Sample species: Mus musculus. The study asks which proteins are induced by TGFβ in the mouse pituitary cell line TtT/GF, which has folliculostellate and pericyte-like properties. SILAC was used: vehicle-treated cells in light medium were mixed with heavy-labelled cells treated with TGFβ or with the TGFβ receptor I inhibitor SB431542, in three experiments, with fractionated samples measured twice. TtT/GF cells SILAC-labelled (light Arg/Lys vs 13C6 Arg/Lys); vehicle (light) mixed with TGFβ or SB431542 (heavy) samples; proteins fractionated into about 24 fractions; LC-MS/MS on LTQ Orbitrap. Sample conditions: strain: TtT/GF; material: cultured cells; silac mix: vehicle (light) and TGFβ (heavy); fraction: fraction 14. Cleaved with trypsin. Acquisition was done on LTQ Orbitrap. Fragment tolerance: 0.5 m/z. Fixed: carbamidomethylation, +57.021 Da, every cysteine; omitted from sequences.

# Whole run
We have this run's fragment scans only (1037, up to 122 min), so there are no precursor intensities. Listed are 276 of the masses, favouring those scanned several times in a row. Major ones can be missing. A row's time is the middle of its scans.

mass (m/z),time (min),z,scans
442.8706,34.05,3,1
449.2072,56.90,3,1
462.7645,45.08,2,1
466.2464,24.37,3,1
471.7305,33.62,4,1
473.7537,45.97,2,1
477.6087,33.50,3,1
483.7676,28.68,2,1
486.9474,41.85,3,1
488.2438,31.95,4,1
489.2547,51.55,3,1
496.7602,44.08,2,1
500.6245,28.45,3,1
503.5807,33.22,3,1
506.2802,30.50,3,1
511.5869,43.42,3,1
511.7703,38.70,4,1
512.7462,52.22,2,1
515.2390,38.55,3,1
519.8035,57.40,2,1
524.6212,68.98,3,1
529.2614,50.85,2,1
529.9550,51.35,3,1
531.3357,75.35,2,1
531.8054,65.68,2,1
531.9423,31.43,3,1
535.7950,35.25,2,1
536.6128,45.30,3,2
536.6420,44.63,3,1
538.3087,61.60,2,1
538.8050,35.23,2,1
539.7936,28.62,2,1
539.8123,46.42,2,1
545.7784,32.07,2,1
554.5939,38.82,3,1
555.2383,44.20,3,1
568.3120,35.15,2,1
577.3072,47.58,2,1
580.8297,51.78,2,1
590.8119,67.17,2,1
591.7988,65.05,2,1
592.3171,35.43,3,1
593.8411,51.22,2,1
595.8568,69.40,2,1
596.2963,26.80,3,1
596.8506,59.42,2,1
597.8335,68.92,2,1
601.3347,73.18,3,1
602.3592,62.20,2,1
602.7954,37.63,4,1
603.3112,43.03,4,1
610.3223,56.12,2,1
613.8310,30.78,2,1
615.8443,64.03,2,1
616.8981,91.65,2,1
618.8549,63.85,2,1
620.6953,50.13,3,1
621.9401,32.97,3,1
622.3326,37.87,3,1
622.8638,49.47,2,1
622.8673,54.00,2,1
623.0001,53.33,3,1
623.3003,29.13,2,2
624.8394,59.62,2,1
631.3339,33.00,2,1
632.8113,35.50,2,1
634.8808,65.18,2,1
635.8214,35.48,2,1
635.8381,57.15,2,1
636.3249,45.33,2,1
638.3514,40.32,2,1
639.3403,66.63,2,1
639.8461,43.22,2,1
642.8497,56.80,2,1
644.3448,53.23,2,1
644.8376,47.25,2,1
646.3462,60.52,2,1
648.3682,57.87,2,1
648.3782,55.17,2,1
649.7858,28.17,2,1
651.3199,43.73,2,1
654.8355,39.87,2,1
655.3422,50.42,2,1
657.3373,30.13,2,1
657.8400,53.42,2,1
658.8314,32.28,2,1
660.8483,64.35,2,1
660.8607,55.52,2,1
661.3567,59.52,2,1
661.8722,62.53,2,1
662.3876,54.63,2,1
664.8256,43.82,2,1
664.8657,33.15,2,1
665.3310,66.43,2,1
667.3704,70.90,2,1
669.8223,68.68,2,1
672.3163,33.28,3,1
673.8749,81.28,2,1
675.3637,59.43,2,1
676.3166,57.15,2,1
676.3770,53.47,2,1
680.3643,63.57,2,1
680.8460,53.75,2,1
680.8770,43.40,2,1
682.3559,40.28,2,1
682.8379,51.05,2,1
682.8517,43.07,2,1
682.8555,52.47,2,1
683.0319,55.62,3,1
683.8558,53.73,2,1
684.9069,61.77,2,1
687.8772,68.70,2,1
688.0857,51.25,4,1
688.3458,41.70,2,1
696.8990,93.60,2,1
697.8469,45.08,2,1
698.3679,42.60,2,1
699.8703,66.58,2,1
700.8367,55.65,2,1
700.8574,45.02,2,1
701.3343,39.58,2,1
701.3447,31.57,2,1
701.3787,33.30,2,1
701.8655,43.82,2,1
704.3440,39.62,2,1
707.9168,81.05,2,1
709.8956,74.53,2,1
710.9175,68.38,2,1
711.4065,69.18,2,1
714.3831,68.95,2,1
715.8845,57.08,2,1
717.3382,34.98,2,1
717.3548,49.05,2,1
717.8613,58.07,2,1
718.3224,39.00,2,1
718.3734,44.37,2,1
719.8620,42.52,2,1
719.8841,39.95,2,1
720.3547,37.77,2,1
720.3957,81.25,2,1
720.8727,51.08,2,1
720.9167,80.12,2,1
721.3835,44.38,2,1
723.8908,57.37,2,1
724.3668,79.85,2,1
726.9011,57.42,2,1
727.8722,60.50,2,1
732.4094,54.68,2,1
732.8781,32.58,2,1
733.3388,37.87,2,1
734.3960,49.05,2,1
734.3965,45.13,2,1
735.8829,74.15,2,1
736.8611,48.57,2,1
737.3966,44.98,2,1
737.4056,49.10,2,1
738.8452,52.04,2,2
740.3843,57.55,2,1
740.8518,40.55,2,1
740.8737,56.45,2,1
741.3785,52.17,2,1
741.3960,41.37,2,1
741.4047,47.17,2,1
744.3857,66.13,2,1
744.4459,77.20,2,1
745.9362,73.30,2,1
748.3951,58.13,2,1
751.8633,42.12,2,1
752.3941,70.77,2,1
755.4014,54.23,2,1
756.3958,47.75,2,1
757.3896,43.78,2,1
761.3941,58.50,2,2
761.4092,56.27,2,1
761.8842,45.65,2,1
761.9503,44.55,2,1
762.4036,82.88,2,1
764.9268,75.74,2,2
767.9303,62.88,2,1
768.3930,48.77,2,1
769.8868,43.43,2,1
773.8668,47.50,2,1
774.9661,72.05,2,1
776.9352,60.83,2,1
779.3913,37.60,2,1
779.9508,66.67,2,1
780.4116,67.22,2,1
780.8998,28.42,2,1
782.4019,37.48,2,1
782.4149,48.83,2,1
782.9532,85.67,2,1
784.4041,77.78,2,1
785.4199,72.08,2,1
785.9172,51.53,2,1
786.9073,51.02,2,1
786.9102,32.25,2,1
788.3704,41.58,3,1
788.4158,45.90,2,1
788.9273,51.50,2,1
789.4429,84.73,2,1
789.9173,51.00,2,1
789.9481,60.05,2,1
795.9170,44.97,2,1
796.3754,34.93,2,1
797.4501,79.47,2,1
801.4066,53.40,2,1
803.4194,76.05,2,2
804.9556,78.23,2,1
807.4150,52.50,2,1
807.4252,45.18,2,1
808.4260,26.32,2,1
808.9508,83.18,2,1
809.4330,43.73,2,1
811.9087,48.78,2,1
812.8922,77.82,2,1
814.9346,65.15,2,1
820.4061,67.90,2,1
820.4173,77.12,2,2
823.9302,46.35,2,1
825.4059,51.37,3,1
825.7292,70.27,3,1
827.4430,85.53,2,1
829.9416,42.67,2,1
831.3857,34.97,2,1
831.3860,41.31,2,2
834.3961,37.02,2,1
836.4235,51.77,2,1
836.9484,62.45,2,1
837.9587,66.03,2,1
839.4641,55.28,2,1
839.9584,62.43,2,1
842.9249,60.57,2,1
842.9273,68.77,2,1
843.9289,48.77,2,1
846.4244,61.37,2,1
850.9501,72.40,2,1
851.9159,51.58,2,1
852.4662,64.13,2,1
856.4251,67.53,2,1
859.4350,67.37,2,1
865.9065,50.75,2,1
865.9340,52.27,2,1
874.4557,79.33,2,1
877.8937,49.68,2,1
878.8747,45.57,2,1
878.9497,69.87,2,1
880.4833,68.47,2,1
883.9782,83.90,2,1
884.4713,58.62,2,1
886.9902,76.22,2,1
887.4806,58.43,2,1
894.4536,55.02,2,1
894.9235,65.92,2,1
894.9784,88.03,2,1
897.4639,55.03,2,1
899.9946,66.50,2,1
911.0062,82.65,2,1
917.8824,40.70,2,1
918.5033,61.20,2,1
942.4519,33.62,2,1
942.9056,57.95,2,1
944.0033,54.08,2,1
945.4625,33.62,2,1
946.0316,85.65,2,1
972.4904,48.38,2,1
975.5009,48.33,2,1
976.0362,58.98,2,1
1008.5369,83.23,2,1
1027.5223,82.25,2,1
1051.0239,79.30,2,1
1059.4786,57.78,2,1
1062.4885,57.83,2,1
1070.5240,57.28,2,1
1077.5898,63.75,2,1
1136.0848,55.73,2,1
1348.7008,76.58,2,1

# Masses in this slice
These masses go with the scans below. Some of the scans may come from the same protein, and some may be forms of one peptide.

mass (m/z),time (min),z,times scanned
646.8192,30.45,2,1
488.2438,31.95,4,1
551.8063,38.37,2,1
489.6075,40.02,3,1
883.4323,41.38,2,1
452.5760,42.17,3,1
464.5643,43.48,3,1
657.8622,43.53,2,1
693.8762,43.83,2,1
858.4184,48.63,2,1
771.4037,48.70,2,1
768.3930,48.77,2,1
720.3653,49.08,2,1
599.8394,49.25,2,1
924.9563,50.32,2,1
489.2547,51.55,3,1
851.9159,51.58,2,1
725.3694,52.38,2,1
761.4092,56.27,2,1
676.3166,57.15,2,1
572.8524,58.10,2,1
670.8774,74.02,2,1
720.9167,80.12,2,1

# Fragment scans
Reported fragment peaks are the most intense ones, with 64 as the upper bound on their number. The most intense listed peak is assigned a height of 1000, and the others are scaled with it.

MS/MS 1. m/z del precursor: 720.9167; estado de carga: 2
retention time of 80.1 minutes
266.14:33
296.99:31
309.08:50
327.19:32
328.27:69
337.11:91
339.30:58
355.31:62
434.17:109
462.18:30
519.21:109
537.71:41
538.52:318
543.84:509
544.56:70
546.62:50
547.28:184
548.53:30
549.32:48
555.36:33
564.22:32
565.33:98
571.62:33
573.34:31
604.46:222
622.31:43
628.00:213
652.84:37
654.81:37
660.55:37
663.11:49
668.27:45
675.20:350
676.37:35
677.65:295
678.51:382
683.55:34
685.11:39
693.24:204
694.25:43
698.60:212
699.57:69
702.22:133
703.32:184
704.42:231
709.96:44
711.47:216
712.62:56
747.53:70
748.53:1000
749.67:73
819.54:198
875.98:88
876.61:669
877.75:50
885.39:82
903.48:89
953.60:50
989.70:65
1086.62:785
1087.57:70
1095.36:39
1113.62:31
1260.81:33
First choice: EGPAPLGAPLPIFR(+6) 0.99
Source protein: Fatty acid desaturase 3 (Fads3, Q9JJE7)
Matched peaks: 266.14: b3-H2O | 327.19: a4 | 328.27: y2 | 337.11: b4-H2O | 355.31: b4 | 434.17: b5-H2O | 538.52: y4 | 543.84: y10++ | 547.28: b6-H2O | 565.33: b6 | 604.46: b7-H2O | 622.31: b7 | 628.00: y12++ | 693.24: b8 | 694.25: b8 isotope | 748.53: y6 | 749.67: y6 isotope | 819.54: y7 | 876.61: y8 | 877.75: y8 isotope | 885.39: b10-H2O | 903.48: b10 | 989.70: y9 | 1086.62: y10 | 1087.57: y10 isotope | 1113.62: b12 | 1260.81: b13

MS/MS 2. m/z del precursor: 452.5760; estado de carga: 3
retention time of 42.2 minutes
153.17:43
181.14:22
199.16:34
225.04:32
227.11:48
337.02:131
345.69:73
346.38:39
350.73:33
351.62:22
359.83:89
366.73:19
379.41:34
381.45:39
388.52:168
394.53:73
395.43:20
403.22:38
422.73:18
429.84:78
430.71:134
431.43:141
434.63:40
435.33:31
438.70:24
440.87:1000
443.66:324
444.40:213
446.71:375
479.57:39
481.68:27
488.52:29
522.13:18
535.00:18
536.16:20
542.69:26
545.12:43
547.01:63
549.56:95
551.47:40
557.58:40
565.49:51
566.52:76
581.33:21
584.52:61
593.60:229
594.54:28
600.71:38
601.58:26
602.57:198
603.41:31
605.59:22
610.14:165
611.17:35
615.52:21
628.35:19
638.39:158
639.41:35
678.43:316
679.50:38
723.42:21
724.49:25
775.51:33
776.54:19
First choice: HSGLWHSGLIDK(+6) 0.99
Source protein: Torsin-1B (Tor1b, Q9ER41)
Matched peaks: 153.17: y1 | 225.04: b2 | 359.83: b6++ | 388.52: y7++ | 403.22: b7++ | 446.71: precursor-H2O+++ | 551.47: y5 | 581.33: b5 | 593.60: b11-H2O++ | 602.57: b11++ | 610.14: y11++ | 638.39: y6 | 639.41: y6 isotope | 775.51: y7 | 776.54: y7 isotope

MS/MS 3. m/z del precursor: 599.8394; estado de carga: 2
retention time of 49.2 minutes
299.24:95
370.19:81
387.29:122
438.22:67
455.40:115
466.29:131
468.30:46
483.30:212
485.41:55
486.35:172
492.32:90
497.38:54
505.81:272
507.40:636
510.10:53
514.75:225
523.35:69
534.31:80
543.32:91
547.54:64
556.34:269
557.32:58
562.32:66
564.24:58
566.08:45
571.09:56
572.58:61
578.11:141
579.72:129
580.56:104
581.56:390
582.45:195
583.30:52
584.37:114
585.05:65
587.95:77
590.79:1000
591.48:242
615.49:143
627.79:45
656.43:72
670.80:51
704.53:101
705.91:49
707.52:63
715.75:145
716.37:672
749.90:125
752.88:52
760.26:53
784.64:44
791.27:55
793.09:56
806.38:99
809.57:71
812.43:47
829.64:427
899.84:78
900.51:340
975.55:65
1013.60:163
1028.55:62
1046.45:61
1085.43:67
First choice: LGQALTEVYAK(+6) 0.99
Source protein: Vigilin (Hdlbp, Q8VDJ3)
Matched peaks: 299.24: b3 | 370.19: b4 or y3-NH3 | 387.29: y3 | 466.29: b5-NH3 | 468.30: y4-H2O | 483.30: b5 | 486.35: y4 | 505.81: y9-H2O++ | 514.75: y9++ | 543.32: y10++ | 556.34: a6 | 584.37: b6 | 590.79: precursor-H2O++ | 615.49: y5 | 716.37: y6 | 829.64: y7 | 900.51: y8 | 975.55: b9 | 1046.45: b10

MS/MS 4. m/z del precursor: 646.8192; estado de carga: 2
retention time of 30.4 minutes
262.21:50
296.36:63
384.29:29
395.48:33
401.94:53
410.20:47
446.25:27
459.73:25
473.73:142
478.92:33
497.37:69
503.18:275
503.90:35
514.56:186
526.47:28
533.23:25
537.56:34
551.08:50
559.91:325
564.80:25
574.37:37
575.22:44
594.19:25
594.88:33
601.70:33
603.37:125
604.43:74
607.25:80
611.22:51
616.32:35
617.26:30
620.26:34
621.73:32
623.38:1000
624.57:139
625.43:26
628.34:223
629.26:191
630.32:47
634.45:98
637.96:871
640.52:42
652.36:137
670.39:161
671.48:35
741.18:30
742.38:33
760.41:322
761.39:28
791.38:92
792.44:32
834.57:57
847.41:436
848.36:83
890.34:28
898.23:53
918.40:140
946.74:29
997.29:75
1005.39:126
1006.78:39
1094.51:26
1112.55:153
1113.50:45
First choice: SSLSASHPMVDR(+6) 0.99
Source protein: Partitioning defective 3 homolog (Pard3, Q99NH2)
Matched peaks: 446.25: b5 | 459.73: y8++ | 503.18: y9++ | 533.23: b6 | 559.91: y10++ | 603.37: y11++ | 623.38: y5 | 624.57: y5 isotope | 637.96: precursor-H2O++ | 652.36: b7-H2O | 670.39: b7 | 671.48: b7 isotope | 742.38: y6-H2O | 760.41: y6 | 761.39: y6 isotope | 847.41: y7 | 848.36: y7 isotope | 918.40: y8 | 1005.39: y9 | 1094.51: b11-H2O | 1112.55: b11 | 1113.50: b11 isotope

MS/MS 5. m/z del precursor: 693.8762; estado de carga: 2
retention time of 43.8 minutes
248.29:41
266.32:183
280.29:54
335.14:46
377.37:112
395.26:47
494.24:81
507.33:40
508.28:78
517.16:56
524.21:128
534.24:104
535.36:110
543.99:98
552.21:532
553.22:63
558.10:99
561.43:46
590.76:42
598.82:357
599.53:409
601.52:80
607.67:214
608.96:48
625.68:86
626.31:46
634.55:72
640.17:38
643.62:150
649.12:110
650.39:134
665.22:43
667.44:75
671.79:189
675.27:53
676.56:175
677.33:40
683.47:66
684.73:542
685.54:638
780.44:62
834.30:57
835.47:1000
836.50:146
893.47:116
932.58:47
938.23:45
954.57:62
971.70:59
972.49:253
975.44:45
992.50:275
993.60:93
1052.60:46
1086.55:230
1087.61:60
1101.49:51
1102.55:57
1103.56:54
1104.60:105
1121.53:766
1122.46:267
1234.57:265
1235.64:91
First choice: TAQNHPMLVELK(+6) 0.99
Source protein: U6 snRNA-associated Sm-like protein LSm4 (Lsm4, Q9QXA5)
Matched peaks: 266.32: y2 | 395.26: y3 | 494.24: y4 | 524.21: a5 | 534.24: b5-H2O | 543.99: y9++ | 552.21: b5 | 553.22: b5 isotope | 598.82: y10-H2O++ | 643.62: y11++ | 684.73: precursor-H2O++ | 780.44: b7 | 835.47: y7 | 836.50: y7 isotope | 893.47: b8 | 954.57: y8-H2O | 972.49: y8 | 975.44: b9-NH3 | 992.50: b9 | 993.60: b9 isotope | 1086.55: y9 | 1087.61: y9 isotope | 1121.53: b10 | 1122.46: b10 isotope | 1234.57: b11 | 1235.64: b11 isotope

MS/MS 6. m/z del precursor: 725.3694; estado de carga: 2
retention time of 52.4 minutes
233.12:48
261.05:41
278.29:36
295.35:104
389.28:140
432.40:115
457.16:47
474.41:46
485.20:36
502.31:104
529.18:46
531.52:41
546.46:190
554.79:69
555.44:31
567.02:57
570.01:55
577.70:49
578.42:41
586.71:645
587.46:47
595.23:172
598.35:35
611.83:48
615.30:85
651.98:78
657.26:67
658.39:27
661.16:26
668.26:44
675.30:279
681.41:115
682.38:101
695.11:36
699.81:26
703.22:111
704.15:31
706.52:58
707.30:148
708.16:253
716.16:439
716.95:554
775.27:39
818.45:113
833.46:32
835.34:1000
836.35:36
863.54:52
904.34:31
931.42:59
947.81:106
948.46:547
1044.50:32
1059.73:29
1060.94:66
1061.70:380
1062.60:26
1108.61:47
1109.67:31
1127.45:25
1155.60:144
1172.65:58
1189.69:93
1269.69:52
First choice: FLQLLCENHNR(+6) 0.99
Source protein: Inositol 1,4,5-trisphosphate-gated calcium channel ITPR3 (Itpr3, P70227) (or a close relative)
Matched peaks: 233.12: a2 | 261.05: b2 | 278.29: y2-NH3 | 295.35: y2 | 389.28: b3 | 432.40: y3 | 474.41: a4 | 485.20: b4-NH3 | 502.31: b4 | 531.52: y8++ | 546.46: y4 | 587.46: a5 | 595.23: y9++ | 598.35: b5-NH3 | 615.30: b5 | 651.98: y10++ | 657.26: y5-H2O | 675.30: y5 | 716.16: precursor-H2O++ | 775.27: b6 | 818.45: y6-NH3 | 835.34: y6 | 836.35: y6 isotope | 904.34: b7 | 931.42: y7-NH3 | 948.46: y7 | 1044.50: y8-NH3 | 1061.70: y8 | 1062.60: y8 isotope | 1155.60: b9 | 1172.65: y9-NH3 | 1189.69: y9 | 1269.69: b10

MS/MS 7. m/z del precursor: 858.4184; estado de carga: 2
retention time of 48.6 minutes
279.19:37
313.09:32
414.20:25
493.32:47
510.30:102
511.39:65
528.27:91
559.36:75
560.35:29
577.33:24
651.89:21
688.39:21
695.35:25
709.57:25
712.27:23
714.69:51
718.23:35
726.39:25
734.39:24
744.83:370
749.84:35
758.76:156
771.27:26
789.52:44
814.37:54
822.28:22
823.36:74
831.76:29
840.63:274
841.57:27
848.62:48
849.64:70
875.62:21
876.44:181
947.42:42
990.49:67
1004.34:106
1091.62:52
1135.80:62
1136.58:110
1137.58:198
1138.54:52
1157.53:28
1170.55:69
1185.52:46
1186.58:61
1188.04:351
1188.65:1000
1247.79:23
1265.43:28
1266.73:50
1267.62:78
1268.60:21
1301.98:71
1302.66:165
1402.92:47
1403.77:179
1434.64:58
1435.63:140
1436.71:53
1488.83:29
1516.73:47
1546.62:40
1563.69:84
First choice: AQITNPSGASTECFVK(+6) 0.99
Source protein: Filamin-B (Flnb, Q80X90)
Matched peaks: 313.09: b3 | 414.20: b4 | 510.30: b5-H2O | 528.27: b5 | 559.36: y4 | 560.35: y4 isotope | 651.89: y12++ | 688.39: y5 | 695.35: b7-NH3 | 712.27: b7 | 758.76: y14++ | 789.52: y6 | 840.63: b9 | 841.57: b9 isotope | 849.64: precursor-H2O++ | 876.44: y7 | 947.42: y8 | 1004.34: y9 | 1091.62: y10 | 1157.53: b12 | 1170.55: y11-H2O | 1188.65: y11 | 1302.66: y12 | 1403.77: y13 | 1516.73: y14 | 1546.62: b15-NH3 | 1563.69: b15

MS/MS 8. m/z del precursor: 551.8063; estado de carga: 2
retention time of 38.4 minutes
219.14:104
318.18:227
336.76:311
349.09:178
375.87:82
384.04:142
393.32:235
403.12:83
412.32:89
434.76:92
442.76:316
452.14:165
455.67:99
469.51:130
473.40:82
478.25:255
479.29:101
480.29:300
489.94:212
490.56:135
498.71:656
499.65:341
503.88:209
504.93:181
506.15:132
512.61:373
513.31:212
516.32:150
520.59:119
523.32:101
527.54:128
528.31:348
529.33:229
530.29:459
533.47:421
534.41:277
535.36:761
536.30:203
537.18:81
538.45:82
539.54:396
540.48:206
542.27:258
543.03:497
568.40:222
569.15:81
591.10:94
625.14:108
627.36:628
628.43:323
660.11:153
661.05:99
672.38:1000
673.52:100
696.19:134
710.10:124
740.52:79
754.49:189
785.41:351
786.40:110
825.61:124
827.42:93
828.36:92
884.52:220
First choice: FAVLHGEAPR(+6) 0.99
Source protein: Eukaryotic translation initiation factor 3 subunit B (Eif3b, Q8JZQ9)
Matched peaks: 219.14: b2 | 318.18: b3 | 336.76: y6++ | 393.32: y7++ | 442.76: y8++ | 478.25: y4 | 479.29: y4 isotope | 535.36: y5 | 536.30: y5 isotope | 543.03: precursor-H2O++ | 568.40: b5 | 672.38: y6 | 673.52: y6 isotope | 754.49: b7 | 785.41: y7 | 786.40: y7 isotope | 884.52: y8

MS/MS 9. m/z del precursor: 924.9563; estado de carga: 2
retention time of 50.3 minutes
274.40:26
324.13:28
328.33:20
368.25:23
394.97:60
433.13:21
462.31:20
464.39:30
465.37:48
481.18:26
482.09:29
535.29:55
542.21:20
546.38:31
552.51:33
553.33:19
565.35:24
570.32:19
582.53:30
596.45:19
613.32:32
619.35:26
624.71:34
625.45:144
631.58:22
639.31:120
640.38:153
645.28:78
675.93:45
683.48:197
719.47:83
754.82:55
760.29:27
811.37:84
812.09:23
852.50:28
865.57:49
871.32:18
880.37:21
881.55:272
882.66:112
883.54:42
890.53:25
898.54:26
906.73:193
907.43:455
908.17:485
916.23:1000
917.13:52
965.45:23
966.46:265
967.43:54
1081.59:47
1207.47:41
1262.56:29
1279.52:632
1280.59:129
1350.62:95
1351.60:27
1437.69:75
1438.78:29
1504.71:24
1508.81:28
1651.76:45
First choice: QVLASAPTDNNLCHFR(+6) 0.99
Source protein: Pyrroline-5-carboxylate reductase 3 (Pycr3, Q9DCC4)
Matched peaks: 324.13: b3-NH3 | 328.33: y2 | 465.37: y3 | 481.18: b5-H2O | 482.09: b5-NH3 | 552.51: b6-H2O | 570.32: b6 | 625.45: y4 | 639.31: a7 | 640.38: y10++ | 675.93: y11++ | 719.47: y12++ | 754.82: y13++ | 811.37: y14++ | 852.50: y6 | 865.57: b9-H2O | 916.23: precursor-H2O++ | 966.46: y7 | 967.43: y7 isotope | 1081.59: y8 | 1207.47: b12-NH3 | 1262.56: y10-NH3 | 1279.52: y10 | 1280.59: y10 isotope | 1350.62: y11 | 1351.60: y11 isotope | 1437.69: y12 | 1438.78: y12 isotope | 1504.71: b14-NH3 | 1508.81: y13 | 1651.76: b15-NH3

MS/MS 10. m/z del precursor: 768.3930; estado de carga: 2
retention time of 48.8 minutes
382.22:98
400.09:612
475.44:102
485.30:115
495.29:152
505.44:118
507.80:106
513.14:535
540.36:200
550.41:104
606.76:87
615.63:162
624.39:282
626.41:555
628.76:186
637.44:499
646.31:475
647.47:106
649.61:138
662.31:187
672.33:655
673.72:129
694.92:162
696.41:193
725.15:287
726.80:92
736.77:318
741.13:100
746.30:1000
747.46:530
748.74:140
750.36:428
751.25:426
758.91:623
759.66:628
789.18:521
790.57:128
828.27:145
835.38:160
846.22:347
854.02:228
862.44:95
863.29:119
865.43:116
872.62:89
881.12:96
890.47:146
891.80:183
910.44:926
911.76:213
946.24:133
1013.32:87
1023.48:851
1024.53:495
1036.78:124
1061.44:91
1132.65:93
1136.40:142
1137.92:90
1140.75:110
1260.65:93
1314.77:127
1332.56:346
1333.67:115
First choice: FDHILYTGNTAVGK 0.99
Source protein: Aldehyde dehydrogenase family 3 member A2 (Aldh3a2, P47740)
Matched peaks: 400.09: b3 | 513.14: b4 | 626.41: b5 | 637.44: y12++ | 646.31: y7 | 647.47: y7 isotope | 694.92: y13++ | 759.66: precursor-H2O++ | 890.47: b7 | 910.44: y9 | 1023.48: y10 | 1024.53: y10 isotope | 1061.44: b9 | 1332.56: b12 | 1333.67: b12 isotope

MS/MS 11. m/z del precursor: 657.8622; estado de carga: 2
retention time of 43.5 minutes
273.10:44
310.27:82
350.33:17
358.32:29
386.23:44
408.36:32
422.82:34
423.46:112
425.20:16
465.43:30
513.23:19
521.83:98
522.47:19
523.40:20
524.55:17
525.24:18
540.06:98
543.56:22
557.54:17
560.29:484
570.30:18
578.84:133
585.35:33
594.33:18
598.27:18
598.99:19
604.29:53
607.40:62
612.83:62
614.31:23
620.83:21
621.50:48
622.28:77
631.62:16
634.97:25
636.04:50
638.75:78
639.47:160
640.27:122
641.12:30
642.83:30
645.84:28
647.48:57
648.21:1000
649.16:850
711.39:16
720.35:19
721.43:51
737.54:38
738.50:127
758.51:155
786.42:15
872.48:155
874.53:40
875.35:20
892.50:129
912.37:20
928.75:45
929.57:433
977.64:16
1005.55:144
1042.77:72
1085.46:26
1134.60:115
First choice: TGNLGNVVHIER(+6) 0.99
Source protein: Ribosomal protein eL22-like 1 (Rpl22l1, Q9D7S7)
Matched peaks: 273.10: b3 | 310.27: y2 | 358.32: a4 | 386.23: b4 | 423.46: y3 | 465.43: y8++ | 521.83: y9++ | 560.29: y4 | 578.84: y10++ | 607.40: y11++ | 639.47: b7-NH3 | 737.54: b8-H2O | 738.50: b8-NH3 | 758.51: y6 | 872.48: y7 | 874.53: b9-H2O | 875.35: b9-H2O isotope | 892.50: b9 | 929.57: y8 | 1005.55: b10 | 1042.77: y9 | 1134.60: b11

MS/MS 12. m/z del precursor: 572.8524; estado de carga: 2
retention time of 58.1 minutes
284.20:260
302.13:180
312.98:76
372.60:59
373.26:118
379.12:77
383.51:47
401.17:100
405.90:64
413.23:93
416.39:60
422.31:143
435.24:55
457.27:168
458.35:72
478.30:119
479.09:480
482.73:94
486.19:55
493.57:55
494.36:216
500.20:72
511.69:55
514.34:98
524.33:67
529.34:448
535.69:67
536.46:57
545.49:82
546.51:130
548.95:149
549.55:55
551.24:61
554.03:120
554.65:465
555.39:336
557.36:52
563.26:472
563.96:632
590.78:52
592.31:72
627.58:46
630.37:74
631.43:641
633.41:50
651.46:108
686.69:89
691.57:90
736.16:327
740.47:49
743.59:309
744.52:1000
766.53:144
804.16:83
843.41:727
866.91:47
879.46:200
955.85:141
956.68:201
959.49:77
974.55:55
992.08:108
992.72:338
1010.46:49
First choice: STLVLHDLLK(+6) 0.99
Source protein: Active breakpoint cluster region-related protein (Abr, Q5SSL4) (or a close relative)
Matched peaks: 284.20: b3-H2O | 302.13: b3 | 373.26: a4 | 401.17: b4 | 422.31: y7++ | 479.09: y8++ | 494.36: y4 | 514.34: b5 | 529.34: y9++ | 563.96: precursor-H2O++ | 631.43: y5 | 633.41: b6-H2O | 651.46: b6 | 744.52: y6 | 766.53: b7 | 843.41: y7 | 879.46: b8 | 956.68: y8 | 974.55: b9-H2O | 992.72: b9

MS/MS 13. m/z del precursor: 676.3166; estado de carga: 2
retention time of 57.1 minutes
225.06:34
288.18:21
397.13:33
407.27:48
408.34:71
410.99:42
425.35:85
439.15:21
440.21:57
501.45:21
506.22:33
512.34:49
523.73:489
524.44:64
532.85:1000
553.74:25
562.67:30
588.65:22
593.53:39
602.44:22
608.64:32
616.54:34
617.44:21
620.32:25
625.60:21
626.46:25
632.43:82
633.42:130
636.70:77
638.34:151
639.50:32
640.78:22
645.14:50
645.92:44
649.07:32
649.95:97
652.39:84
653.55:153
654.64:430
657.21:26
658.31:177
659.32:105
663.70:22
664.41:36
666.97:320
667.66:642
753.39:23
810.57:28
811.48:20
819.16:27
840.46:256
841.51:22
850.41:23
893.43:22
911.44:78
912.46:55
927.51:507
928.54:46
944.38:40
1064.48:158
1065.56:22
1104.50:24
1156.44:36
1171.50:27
First choice: TWHSWMDNIR(+6) 0.99
Source protein: Valine--tRNA ligase (Vars1, Q9Z1Q9)
Matched peaks: 288.18: b2 | 397.13: a3 | 407.27: b3-H2O | 408.34: y3 | 425.35: b3 | 512.34: b4 | 523.73: y4 or y8-H2O++ | 532.85: y8++ | 654.64: y5 | 667.66: precursor-H2O++ | 840.46: y6 | 841.51: y6 isotope | 927.51: y7 | 928.54: y7 isotope | 944.38: b7 | 1064.48: y8 | 1065.56: y8 isotope | 1171.50: b9

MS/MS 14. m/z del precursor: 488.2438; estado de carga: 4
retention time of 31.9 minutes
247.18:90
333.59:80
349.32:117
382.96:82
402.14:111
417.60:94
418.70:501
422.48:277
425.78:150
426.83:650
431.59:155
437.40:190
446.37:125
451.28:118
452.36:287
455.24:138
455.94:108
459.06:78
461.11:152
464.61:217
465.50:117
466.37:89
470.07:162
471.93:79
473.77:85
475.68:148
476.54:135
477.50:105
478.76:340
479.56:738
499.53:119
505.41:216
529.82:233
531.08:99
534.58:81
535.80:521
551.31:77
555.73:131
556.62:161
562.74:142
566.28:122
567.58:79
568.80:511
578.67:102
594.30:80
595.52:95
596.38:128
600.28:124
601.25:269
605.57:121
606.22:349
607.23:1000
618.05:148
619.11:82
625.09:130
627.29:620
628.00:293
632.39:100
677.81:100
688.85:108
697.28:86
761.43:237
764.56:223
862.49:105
First choice: MDVHITPGTHASEHAVNK(+6) 0.99
Source protein: Cytosolic iron-sulfur assembly component 2B (Ciao2b, Q9D187)
Matched peaks: 247.18: b2 | 333.59: y9+++ | 349.32: b6++ or y3-NH3 | 418.70: y12+++ | 437.40: y4 | 535.80: y15+++ | 568.80: y16+++ | 596.38: b5 | 607.23: y17+++ | 627.29: y12++ | 677.81: y13++ | 688.85: b13++ | 697.28: b6

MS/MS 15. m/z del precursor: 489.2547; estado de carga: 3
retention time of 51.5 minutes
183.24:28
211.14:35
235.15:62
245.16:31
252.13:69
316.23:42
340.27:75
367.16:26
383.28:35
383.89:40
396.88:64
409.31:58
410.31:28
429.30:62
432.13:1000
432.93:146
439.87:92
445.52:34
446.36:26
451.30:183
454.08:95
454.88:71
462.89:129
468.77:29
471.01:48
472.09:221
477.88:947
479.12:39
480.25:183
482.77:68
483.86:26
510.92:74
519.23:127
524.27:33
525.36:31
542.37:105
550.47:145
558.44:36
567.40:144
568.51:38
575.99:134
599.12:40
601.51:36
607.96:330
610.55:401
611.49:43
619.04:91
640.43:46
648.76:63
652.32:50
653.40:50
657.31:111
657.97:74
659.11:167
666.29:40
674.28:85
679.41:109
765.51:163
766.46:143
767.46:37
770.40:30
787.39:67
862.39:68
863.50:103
First choice: NHDSGYLHLLYK(+6) 0.99
Source protein: Nuclear pore complex protein Nup214 (Nup214, Q80U93)
Matched peaks: 252.13: b2 | 316.23: y2 | 367.16: b3 | 396.88: y6++ | 429.30: y3 | 451.30: y11+++ | 454.08: b4 | 462.89: b8++ | 477.88: y7++ | 519.23: b9++ | 542.37: y4 | 550.47: y9++ | 575.99: b10++ | 607.96: y10++ | 657.31: b11++ | 674.28: b6 | 679.41: y5 | 787.39: b7

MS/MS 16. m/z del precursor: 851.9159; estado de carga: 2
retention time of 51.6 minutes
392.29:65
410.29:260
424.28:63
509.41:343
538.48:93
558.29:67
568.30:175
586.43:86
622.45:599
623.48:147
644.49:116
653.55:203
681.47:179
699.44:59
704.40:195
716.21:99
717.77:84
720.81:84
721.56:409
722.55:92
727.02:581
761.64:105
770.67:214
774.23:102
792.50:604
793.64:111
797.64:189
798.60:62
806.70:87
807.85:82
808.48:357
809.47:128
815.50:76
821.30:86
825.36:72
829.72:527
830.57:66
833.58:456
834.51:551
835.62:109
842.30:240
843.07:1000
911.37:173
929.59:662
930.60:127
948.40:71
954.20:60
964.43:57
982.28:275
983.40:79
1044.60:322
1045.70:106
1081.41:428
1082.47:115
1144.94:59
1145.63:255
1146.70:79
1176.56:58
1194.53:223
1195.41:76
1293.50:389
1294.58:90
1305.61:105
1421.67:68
First choice: YSFCTDHAVLVQTR(+6) 0.99
Source protein: Fibronectin (Fn1, P11276)
Matched peaks: 392.29: y3-H2O | 410.29: y3 | 509.41: y4 | 558.29: b4 | 622.45: y5 | 623.48: y5 isotope | 644.49: y11-H2O++ | 653.55: y11++ | 704.40: y6-NH3 | 721.56: y6 | 722.55: y6 isotope | 727.02: y12++ | 770.67: y13++ | 774.23: b6 | 792.50: y7 | 793.64: y7 isotope | 843.07: precursor-H2O++ | 911.37: b7 | 929.59: y8 | 930.60: y8 isotope | 964.43: b8-H2O | 982.28: b8 | 983.40: b8 isotope | 1044.60: y9 | 1045.70: y9 isotope | 1081.41: b9 | 1082.47: b9 isotope | 1145.63: y10 | 1146.70: y10 isotope | 1176.56: b10-H2O | 1194.53: b10 | 1195.41: b10 isotope | 1293.50: b11 | 1294.58: b11 isotope | 1305.61: y11 | 1421.67: b12

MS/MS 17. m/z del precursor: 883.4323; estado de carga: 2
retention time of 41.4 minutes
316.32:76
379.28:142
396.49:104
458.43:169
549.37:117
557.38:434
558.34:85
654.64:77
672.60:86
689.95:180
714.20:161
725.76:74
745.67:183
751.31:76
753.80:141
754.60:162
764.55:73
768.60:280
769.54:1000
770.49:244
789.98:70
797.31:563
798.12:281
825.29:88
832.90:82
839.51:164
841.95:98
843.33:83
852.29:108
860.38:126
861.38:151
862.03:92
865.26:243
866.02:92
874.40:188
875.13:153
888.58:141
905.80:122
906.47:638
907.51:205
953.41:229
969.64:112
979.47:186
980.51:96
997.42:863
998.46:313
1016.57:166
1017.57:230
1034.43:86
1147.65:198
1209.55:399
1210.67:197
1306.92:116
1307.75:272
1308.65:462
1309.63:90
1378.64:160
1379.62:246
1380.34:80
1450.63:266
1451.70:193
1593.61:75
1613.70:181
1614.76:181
First choice: unidentified

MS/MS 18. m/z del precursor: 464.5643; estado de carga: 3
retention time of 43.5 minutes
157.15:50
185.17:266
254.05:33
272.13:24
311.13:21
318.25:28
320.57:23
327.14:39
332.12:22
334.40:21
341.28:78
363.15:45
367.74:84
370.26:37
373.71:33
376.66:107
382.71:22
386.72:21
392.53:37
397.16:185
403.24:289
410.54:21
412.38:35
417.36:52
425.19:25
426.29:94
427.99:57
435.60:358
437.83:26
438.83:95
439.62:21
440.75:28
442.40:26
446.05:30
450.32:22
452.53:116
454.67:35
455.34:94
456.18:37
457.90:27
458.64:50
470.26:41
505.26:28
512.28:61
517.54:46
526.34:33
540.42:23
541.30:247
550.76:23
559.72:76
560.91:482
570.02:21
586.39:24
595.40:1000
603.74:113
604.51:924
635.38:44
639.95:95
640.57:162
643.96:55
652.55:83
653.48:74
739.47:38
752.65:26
First choice: SPSPFHVVAECR(+6) 0.99
Source protein: Aspartyl aminopeptidase (Dnpep, Q9Z2W0)
Matched peaks: 157.15: a2 | 185.17: b2 | 272.13: b3 | 367.74: b7-H2O++ | 376.66: b7++ | 426.29: b8++ | 435.60: y11+++ | 438.83: y7++ | 470.26: y3 | 541.30: y4 | 560.91: y9++ | 595.40: y10-H2O++ | 604.51: y10++ | 640.57: y5 | 739.47: y6

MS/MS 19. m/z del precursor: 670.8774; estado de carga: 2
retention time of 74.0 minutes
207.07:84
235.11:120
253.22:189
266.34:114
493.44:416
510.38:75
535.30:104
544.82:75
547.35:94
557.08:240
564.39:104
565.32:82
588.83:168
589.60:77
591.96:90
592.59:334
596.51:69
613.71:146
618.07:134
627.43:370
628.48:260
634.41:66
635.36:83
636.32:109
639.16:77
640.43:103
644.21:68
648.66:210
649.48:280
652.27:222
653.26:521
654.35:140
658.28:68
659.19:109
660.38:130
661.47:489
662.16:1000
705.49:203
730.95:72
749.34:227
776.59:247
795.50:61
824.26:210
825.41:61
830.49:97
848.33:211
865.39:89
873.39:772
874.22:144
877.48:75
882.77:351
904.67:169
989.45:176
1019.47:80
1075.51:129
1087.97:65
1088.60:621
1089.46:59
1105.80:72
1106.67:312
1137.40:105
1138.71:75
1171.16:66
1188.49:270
First choice: AYSDQAIVNLLK(+6) 0.99
Source protein: Stalled ribosome sensor GCN1 (Gcn1, E9PVA8)
Matched peaks: 207.07: a2 | 235.11: b2 | 266.34: y2 | 493.44: y4 | 510.38: y9++ | 544.82: y10-H2O++ | 547.35: b5-H2O | 592.59: y5 | 635.36: y11++ | 636.32: b6 | 662.16: precursor-H2O++ | 705.49: y6 | 749.34: b7 | 776.59: y7 | 830.49: b8-H2O | 848.33: b8 | 904.67: y8 | 1019.47: y9 | 1075.51: b10 | 1106.67: y10 | 1188.49: b11

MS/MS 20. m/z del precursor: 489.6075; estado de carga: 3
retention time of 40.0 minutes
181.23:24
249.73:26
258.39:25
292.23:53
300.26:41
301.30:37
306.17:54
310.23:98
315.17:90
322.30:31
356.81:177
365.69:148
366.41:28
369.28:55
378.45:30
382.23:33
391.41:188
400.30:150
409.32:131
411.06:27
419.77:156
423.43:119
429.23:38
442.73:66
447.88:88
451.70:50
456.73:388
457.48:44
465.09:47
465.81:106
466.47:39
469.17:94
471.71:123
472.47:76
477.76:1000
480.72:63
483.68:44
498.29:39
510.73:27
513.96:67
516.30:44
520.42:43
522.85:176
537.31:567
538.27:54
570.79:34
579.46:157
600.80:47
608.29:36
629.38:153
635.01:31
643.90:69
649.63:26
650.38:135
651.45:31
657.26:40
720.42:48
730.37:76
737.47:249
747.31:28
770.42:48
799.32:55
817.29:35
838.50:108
First choice: R(+6)HESLTSLNLER(+6) 0.99
Source protein: Protein FAM162A (Fam162a, Q9D6U8)
Matched peaks: 181.23: y1 | 292.23: y2-H2O | 300.26: b2 | 310.23: y2 | 315.17: b5++ | 356.81: b6-H2O++ | 365.69: b6++ | 369.28: y6++ | 400.30: b7-H2O++ | 409.32: b7++ | 419.77: y7++ | 423.43: y3 | 429.23: b3 | 456.73: b8-H2O++ | 465.81: b8++ | 498.29: b4-H2O | 516.30: b4 | 522.85: b9++ | 537.31: y4 | 538.27: y4 isotope | 579.46: b10++ | 629.38: b5 | 650.38: y5 | 651.45: y5 isotope | 730.37: b6 | 737.47: y6 | 838.50: y7

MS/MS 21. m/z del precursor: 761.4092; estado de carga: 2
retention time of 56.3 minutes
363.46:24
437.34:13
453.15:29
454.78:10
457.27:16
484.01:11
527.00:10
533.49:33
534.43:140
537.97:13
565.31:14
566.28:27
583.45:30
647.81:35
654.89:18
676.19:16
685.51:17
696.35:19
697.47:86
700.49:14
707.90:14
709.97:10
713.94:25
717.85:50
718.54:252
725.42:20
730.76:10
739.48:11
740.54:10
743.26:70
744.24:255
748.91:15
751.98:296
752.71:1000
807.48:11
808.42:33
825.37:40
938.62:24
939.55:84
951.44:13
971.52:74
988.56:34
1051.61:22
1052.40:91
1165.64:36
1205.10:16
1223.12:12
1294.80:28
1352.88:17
First choice: QVEILNQYPHFK(+6) 0.99
Source protein: Epoxide hydrolase 1 (Ephx1, Q9D379)
Matched peaks: 437.34: y3 | 453.15: b4-NH3 | 534.43: y4 | 566.28: b5-NH3 | 583.45: b5 | 647.81: y10++ | 697.47: y5 or b6 | 752.71: precursor-H2O++ | 939.55: y7 | 971.52: b8-NH3 | 988.56: b8 | 1165.64: y9 | 1294.80: y10

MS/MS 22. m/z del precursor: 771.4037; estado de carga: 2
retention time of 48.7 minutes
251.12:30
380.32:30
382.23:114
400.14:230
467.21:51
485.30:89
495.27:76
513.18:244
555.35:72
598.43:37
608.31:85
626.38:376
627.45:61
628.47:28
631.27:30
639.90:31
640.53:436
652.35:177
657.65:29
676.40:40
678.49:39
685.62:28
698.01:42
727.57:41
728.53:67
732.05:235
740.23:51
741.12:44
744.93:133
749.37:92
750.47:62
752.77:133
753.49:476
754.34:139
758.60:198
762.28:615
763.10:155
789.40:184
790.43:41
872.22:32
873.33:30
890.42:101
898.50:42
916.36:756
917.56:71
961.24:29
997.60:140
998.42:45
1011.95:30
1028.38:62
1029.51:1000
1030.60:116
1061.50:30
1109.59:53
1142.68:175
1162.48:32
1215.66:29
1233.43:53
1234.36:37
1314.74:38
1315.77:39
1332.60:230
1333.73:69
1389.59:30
Against scan 10, this peptide measures about 6.02 Da heavier. The peaks in common include scan 10's b3, b4, b5, b7, b9 and b12. Shifted by that mass, divided by the ion's charge: that scan's y7 to 652.35, y9 to 916.36, y10 to 1029.51, y12++ to 640.53, y13++ to 698.01.
First choice: FDHILYTGNTAVGK(+6) 0.99
Source protein: Aldehyde dehydrogenase family 3 member A2 (Aldh3a2, P47740)
Matched peaks: 380.32: y4 | 382.23: b3-H2O | 400.14: b3 | 485.30: a4 | 495.27: b4-H2O | 513.18: b4 | 598.43: a5 | 608.31: b5-H2O | 626.38: b5 | 627.45: b5 isotope | 640.53: y12++ | 652.35: y7 | 698.01: y13++ | 753.49: y8 | 754.34: y8 isotope | 762.28: precursor-H2O++ | 789.40: b6 | 790.43: b6 isotope | 890.42: b7 | 898.50: y9-H2O | 916.36: y9 | 917.56: y9 isotope | 1029.51: y10 | 1030.60: y10 isotope | 1061.50: b9 | 1142.68: y11 | 1162.48: b10 | 1215.66: b11-H2O | 1233.43: b11 | 1234.36: b11 isotope | 1314.74: b12-H2O | 1332.60: b12 | 1333.73: b12 isotope | 1389.59: b13

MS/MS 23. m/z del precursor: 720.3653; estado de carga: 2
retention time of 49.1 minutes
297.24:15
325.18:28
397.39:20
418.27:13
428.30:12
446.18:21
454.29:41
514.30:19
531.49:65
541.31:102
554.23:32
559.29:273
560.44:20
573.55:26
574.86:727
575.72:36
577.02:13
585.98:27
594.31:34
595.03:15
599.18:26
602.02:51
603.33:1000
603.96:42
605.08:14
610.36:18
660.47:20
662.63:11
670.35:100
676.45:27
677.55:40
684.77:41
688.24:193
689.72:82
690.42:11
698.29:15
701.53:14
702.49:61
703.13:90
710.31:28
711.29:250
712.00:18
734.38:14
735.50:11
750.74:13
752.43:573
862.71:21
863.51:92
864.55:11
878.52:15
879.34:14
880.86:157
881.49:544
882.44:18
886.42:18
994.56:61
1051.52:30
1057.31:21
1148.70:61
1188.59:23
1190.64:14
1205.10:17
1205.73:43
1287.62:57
First choice: AYGPGIEPTGNMVK(+6) 0.99
Source protein: Filamin-A (Flna, Q8BTM8)
Matched peaks: 446.18: b5 | 541.31: b6-H2O | 554.23: y5 | 559.29: b6 | 560.44: b6 isotope | 574.86: y11++ | 594.31: y12-H2O++ | 603.33: y12++ | 670.35: b7-H2O | 688.24: b7 | 711.29: precursor-H2O++ | 752.43: y7 | 863.51: y8-H2O | 864.55: y8-H2O isotope | 881.49: y8 | 882.44: y8 isotope | 886.42: b9 | 994.56: y9 | 1051.52: y10 | 1148.70: y11 | 1205.73: y12 | 1287.62: b13

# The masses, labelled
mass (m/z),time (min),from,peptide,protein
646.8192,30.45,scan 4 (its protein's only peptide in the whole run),SSLSASHPMVDR(+6),Pard3 (rests on one peptide)
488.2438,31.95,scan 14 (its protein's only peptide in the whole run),MDVHITPGTHASEHAVNK(+6),Ciao2b (rests on one peptide)
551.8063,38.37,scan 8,FAVLHGEAPR(+6),Eif3b
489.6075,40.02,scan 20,R(+6)HESLTSLNLER(+6),Fam162a
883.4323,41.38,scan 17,unlabelled,-
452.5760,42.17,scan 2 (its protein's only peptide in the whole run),HSGLWHSGLIDK(+6),Tor1b (rests on one peptide)
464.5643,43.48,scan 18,SPSPFHVVAECR(+6),Dnpep
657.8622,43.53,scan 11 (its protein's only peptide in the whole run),TGNLGNVVHIER(+6),Rpl22l1 (rests on one peptide)
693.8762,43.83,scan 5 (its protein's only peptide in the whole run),TAQNHPMLVELK(+6),Lsm4 (rests on one peptide)
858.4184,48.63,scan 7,AQITNPSGASTECFVK(+6),Flnb
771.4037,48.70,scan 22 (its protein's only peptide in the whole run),FDHILYTGNTAVGK(+6),Aldh3a2 (rests on one peptide)
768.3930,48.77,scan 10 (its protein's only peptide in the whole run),FDHILYTGNTAVGK,Aldh3a2 (rests on one peptide)
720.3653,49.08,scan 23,AYGPGIEPTGNMVK(+6),Flna
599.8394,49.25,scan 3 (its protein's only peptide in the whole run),LGQALTEVYAK(+6),Hdlbp (rests on one peptide)
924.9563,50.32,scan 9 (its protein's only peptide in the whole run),QVLASAPTDNNLCHFR(+6),Pycr3 (rests on one peptide)
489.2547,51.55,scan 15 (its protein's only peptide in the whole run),NHDSGYLHLLYK(+6),Nup214 (rests on one peptide)
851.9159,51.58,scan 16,YSFCTDHAVLVQTR(+6),Fn1
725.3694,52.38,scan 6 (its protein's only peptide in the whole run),FLQLLCENHNR(+6),Itpr3 (or a close relative) (rests on one peptide)
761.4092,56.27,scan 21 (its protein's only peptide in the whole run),QVEILNQYPHFK(+6),Ephx1 (rests on one peptide)
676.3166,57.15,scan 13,TWHSWMDNIR(+6),Vars1
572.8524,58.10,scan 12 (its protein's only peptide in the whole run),STLVLHDLLK(+6),Abr (or a close relative) (rests on one peptide)
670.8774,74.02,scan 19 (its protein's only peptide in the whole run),AYSDQAIVNLLK(+6),Gcn1 (rests on one peptide)
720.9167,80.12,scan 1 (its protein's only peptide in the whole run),EGPAPLGAPLPIFR(+6),Fads3 (rests on one peptide)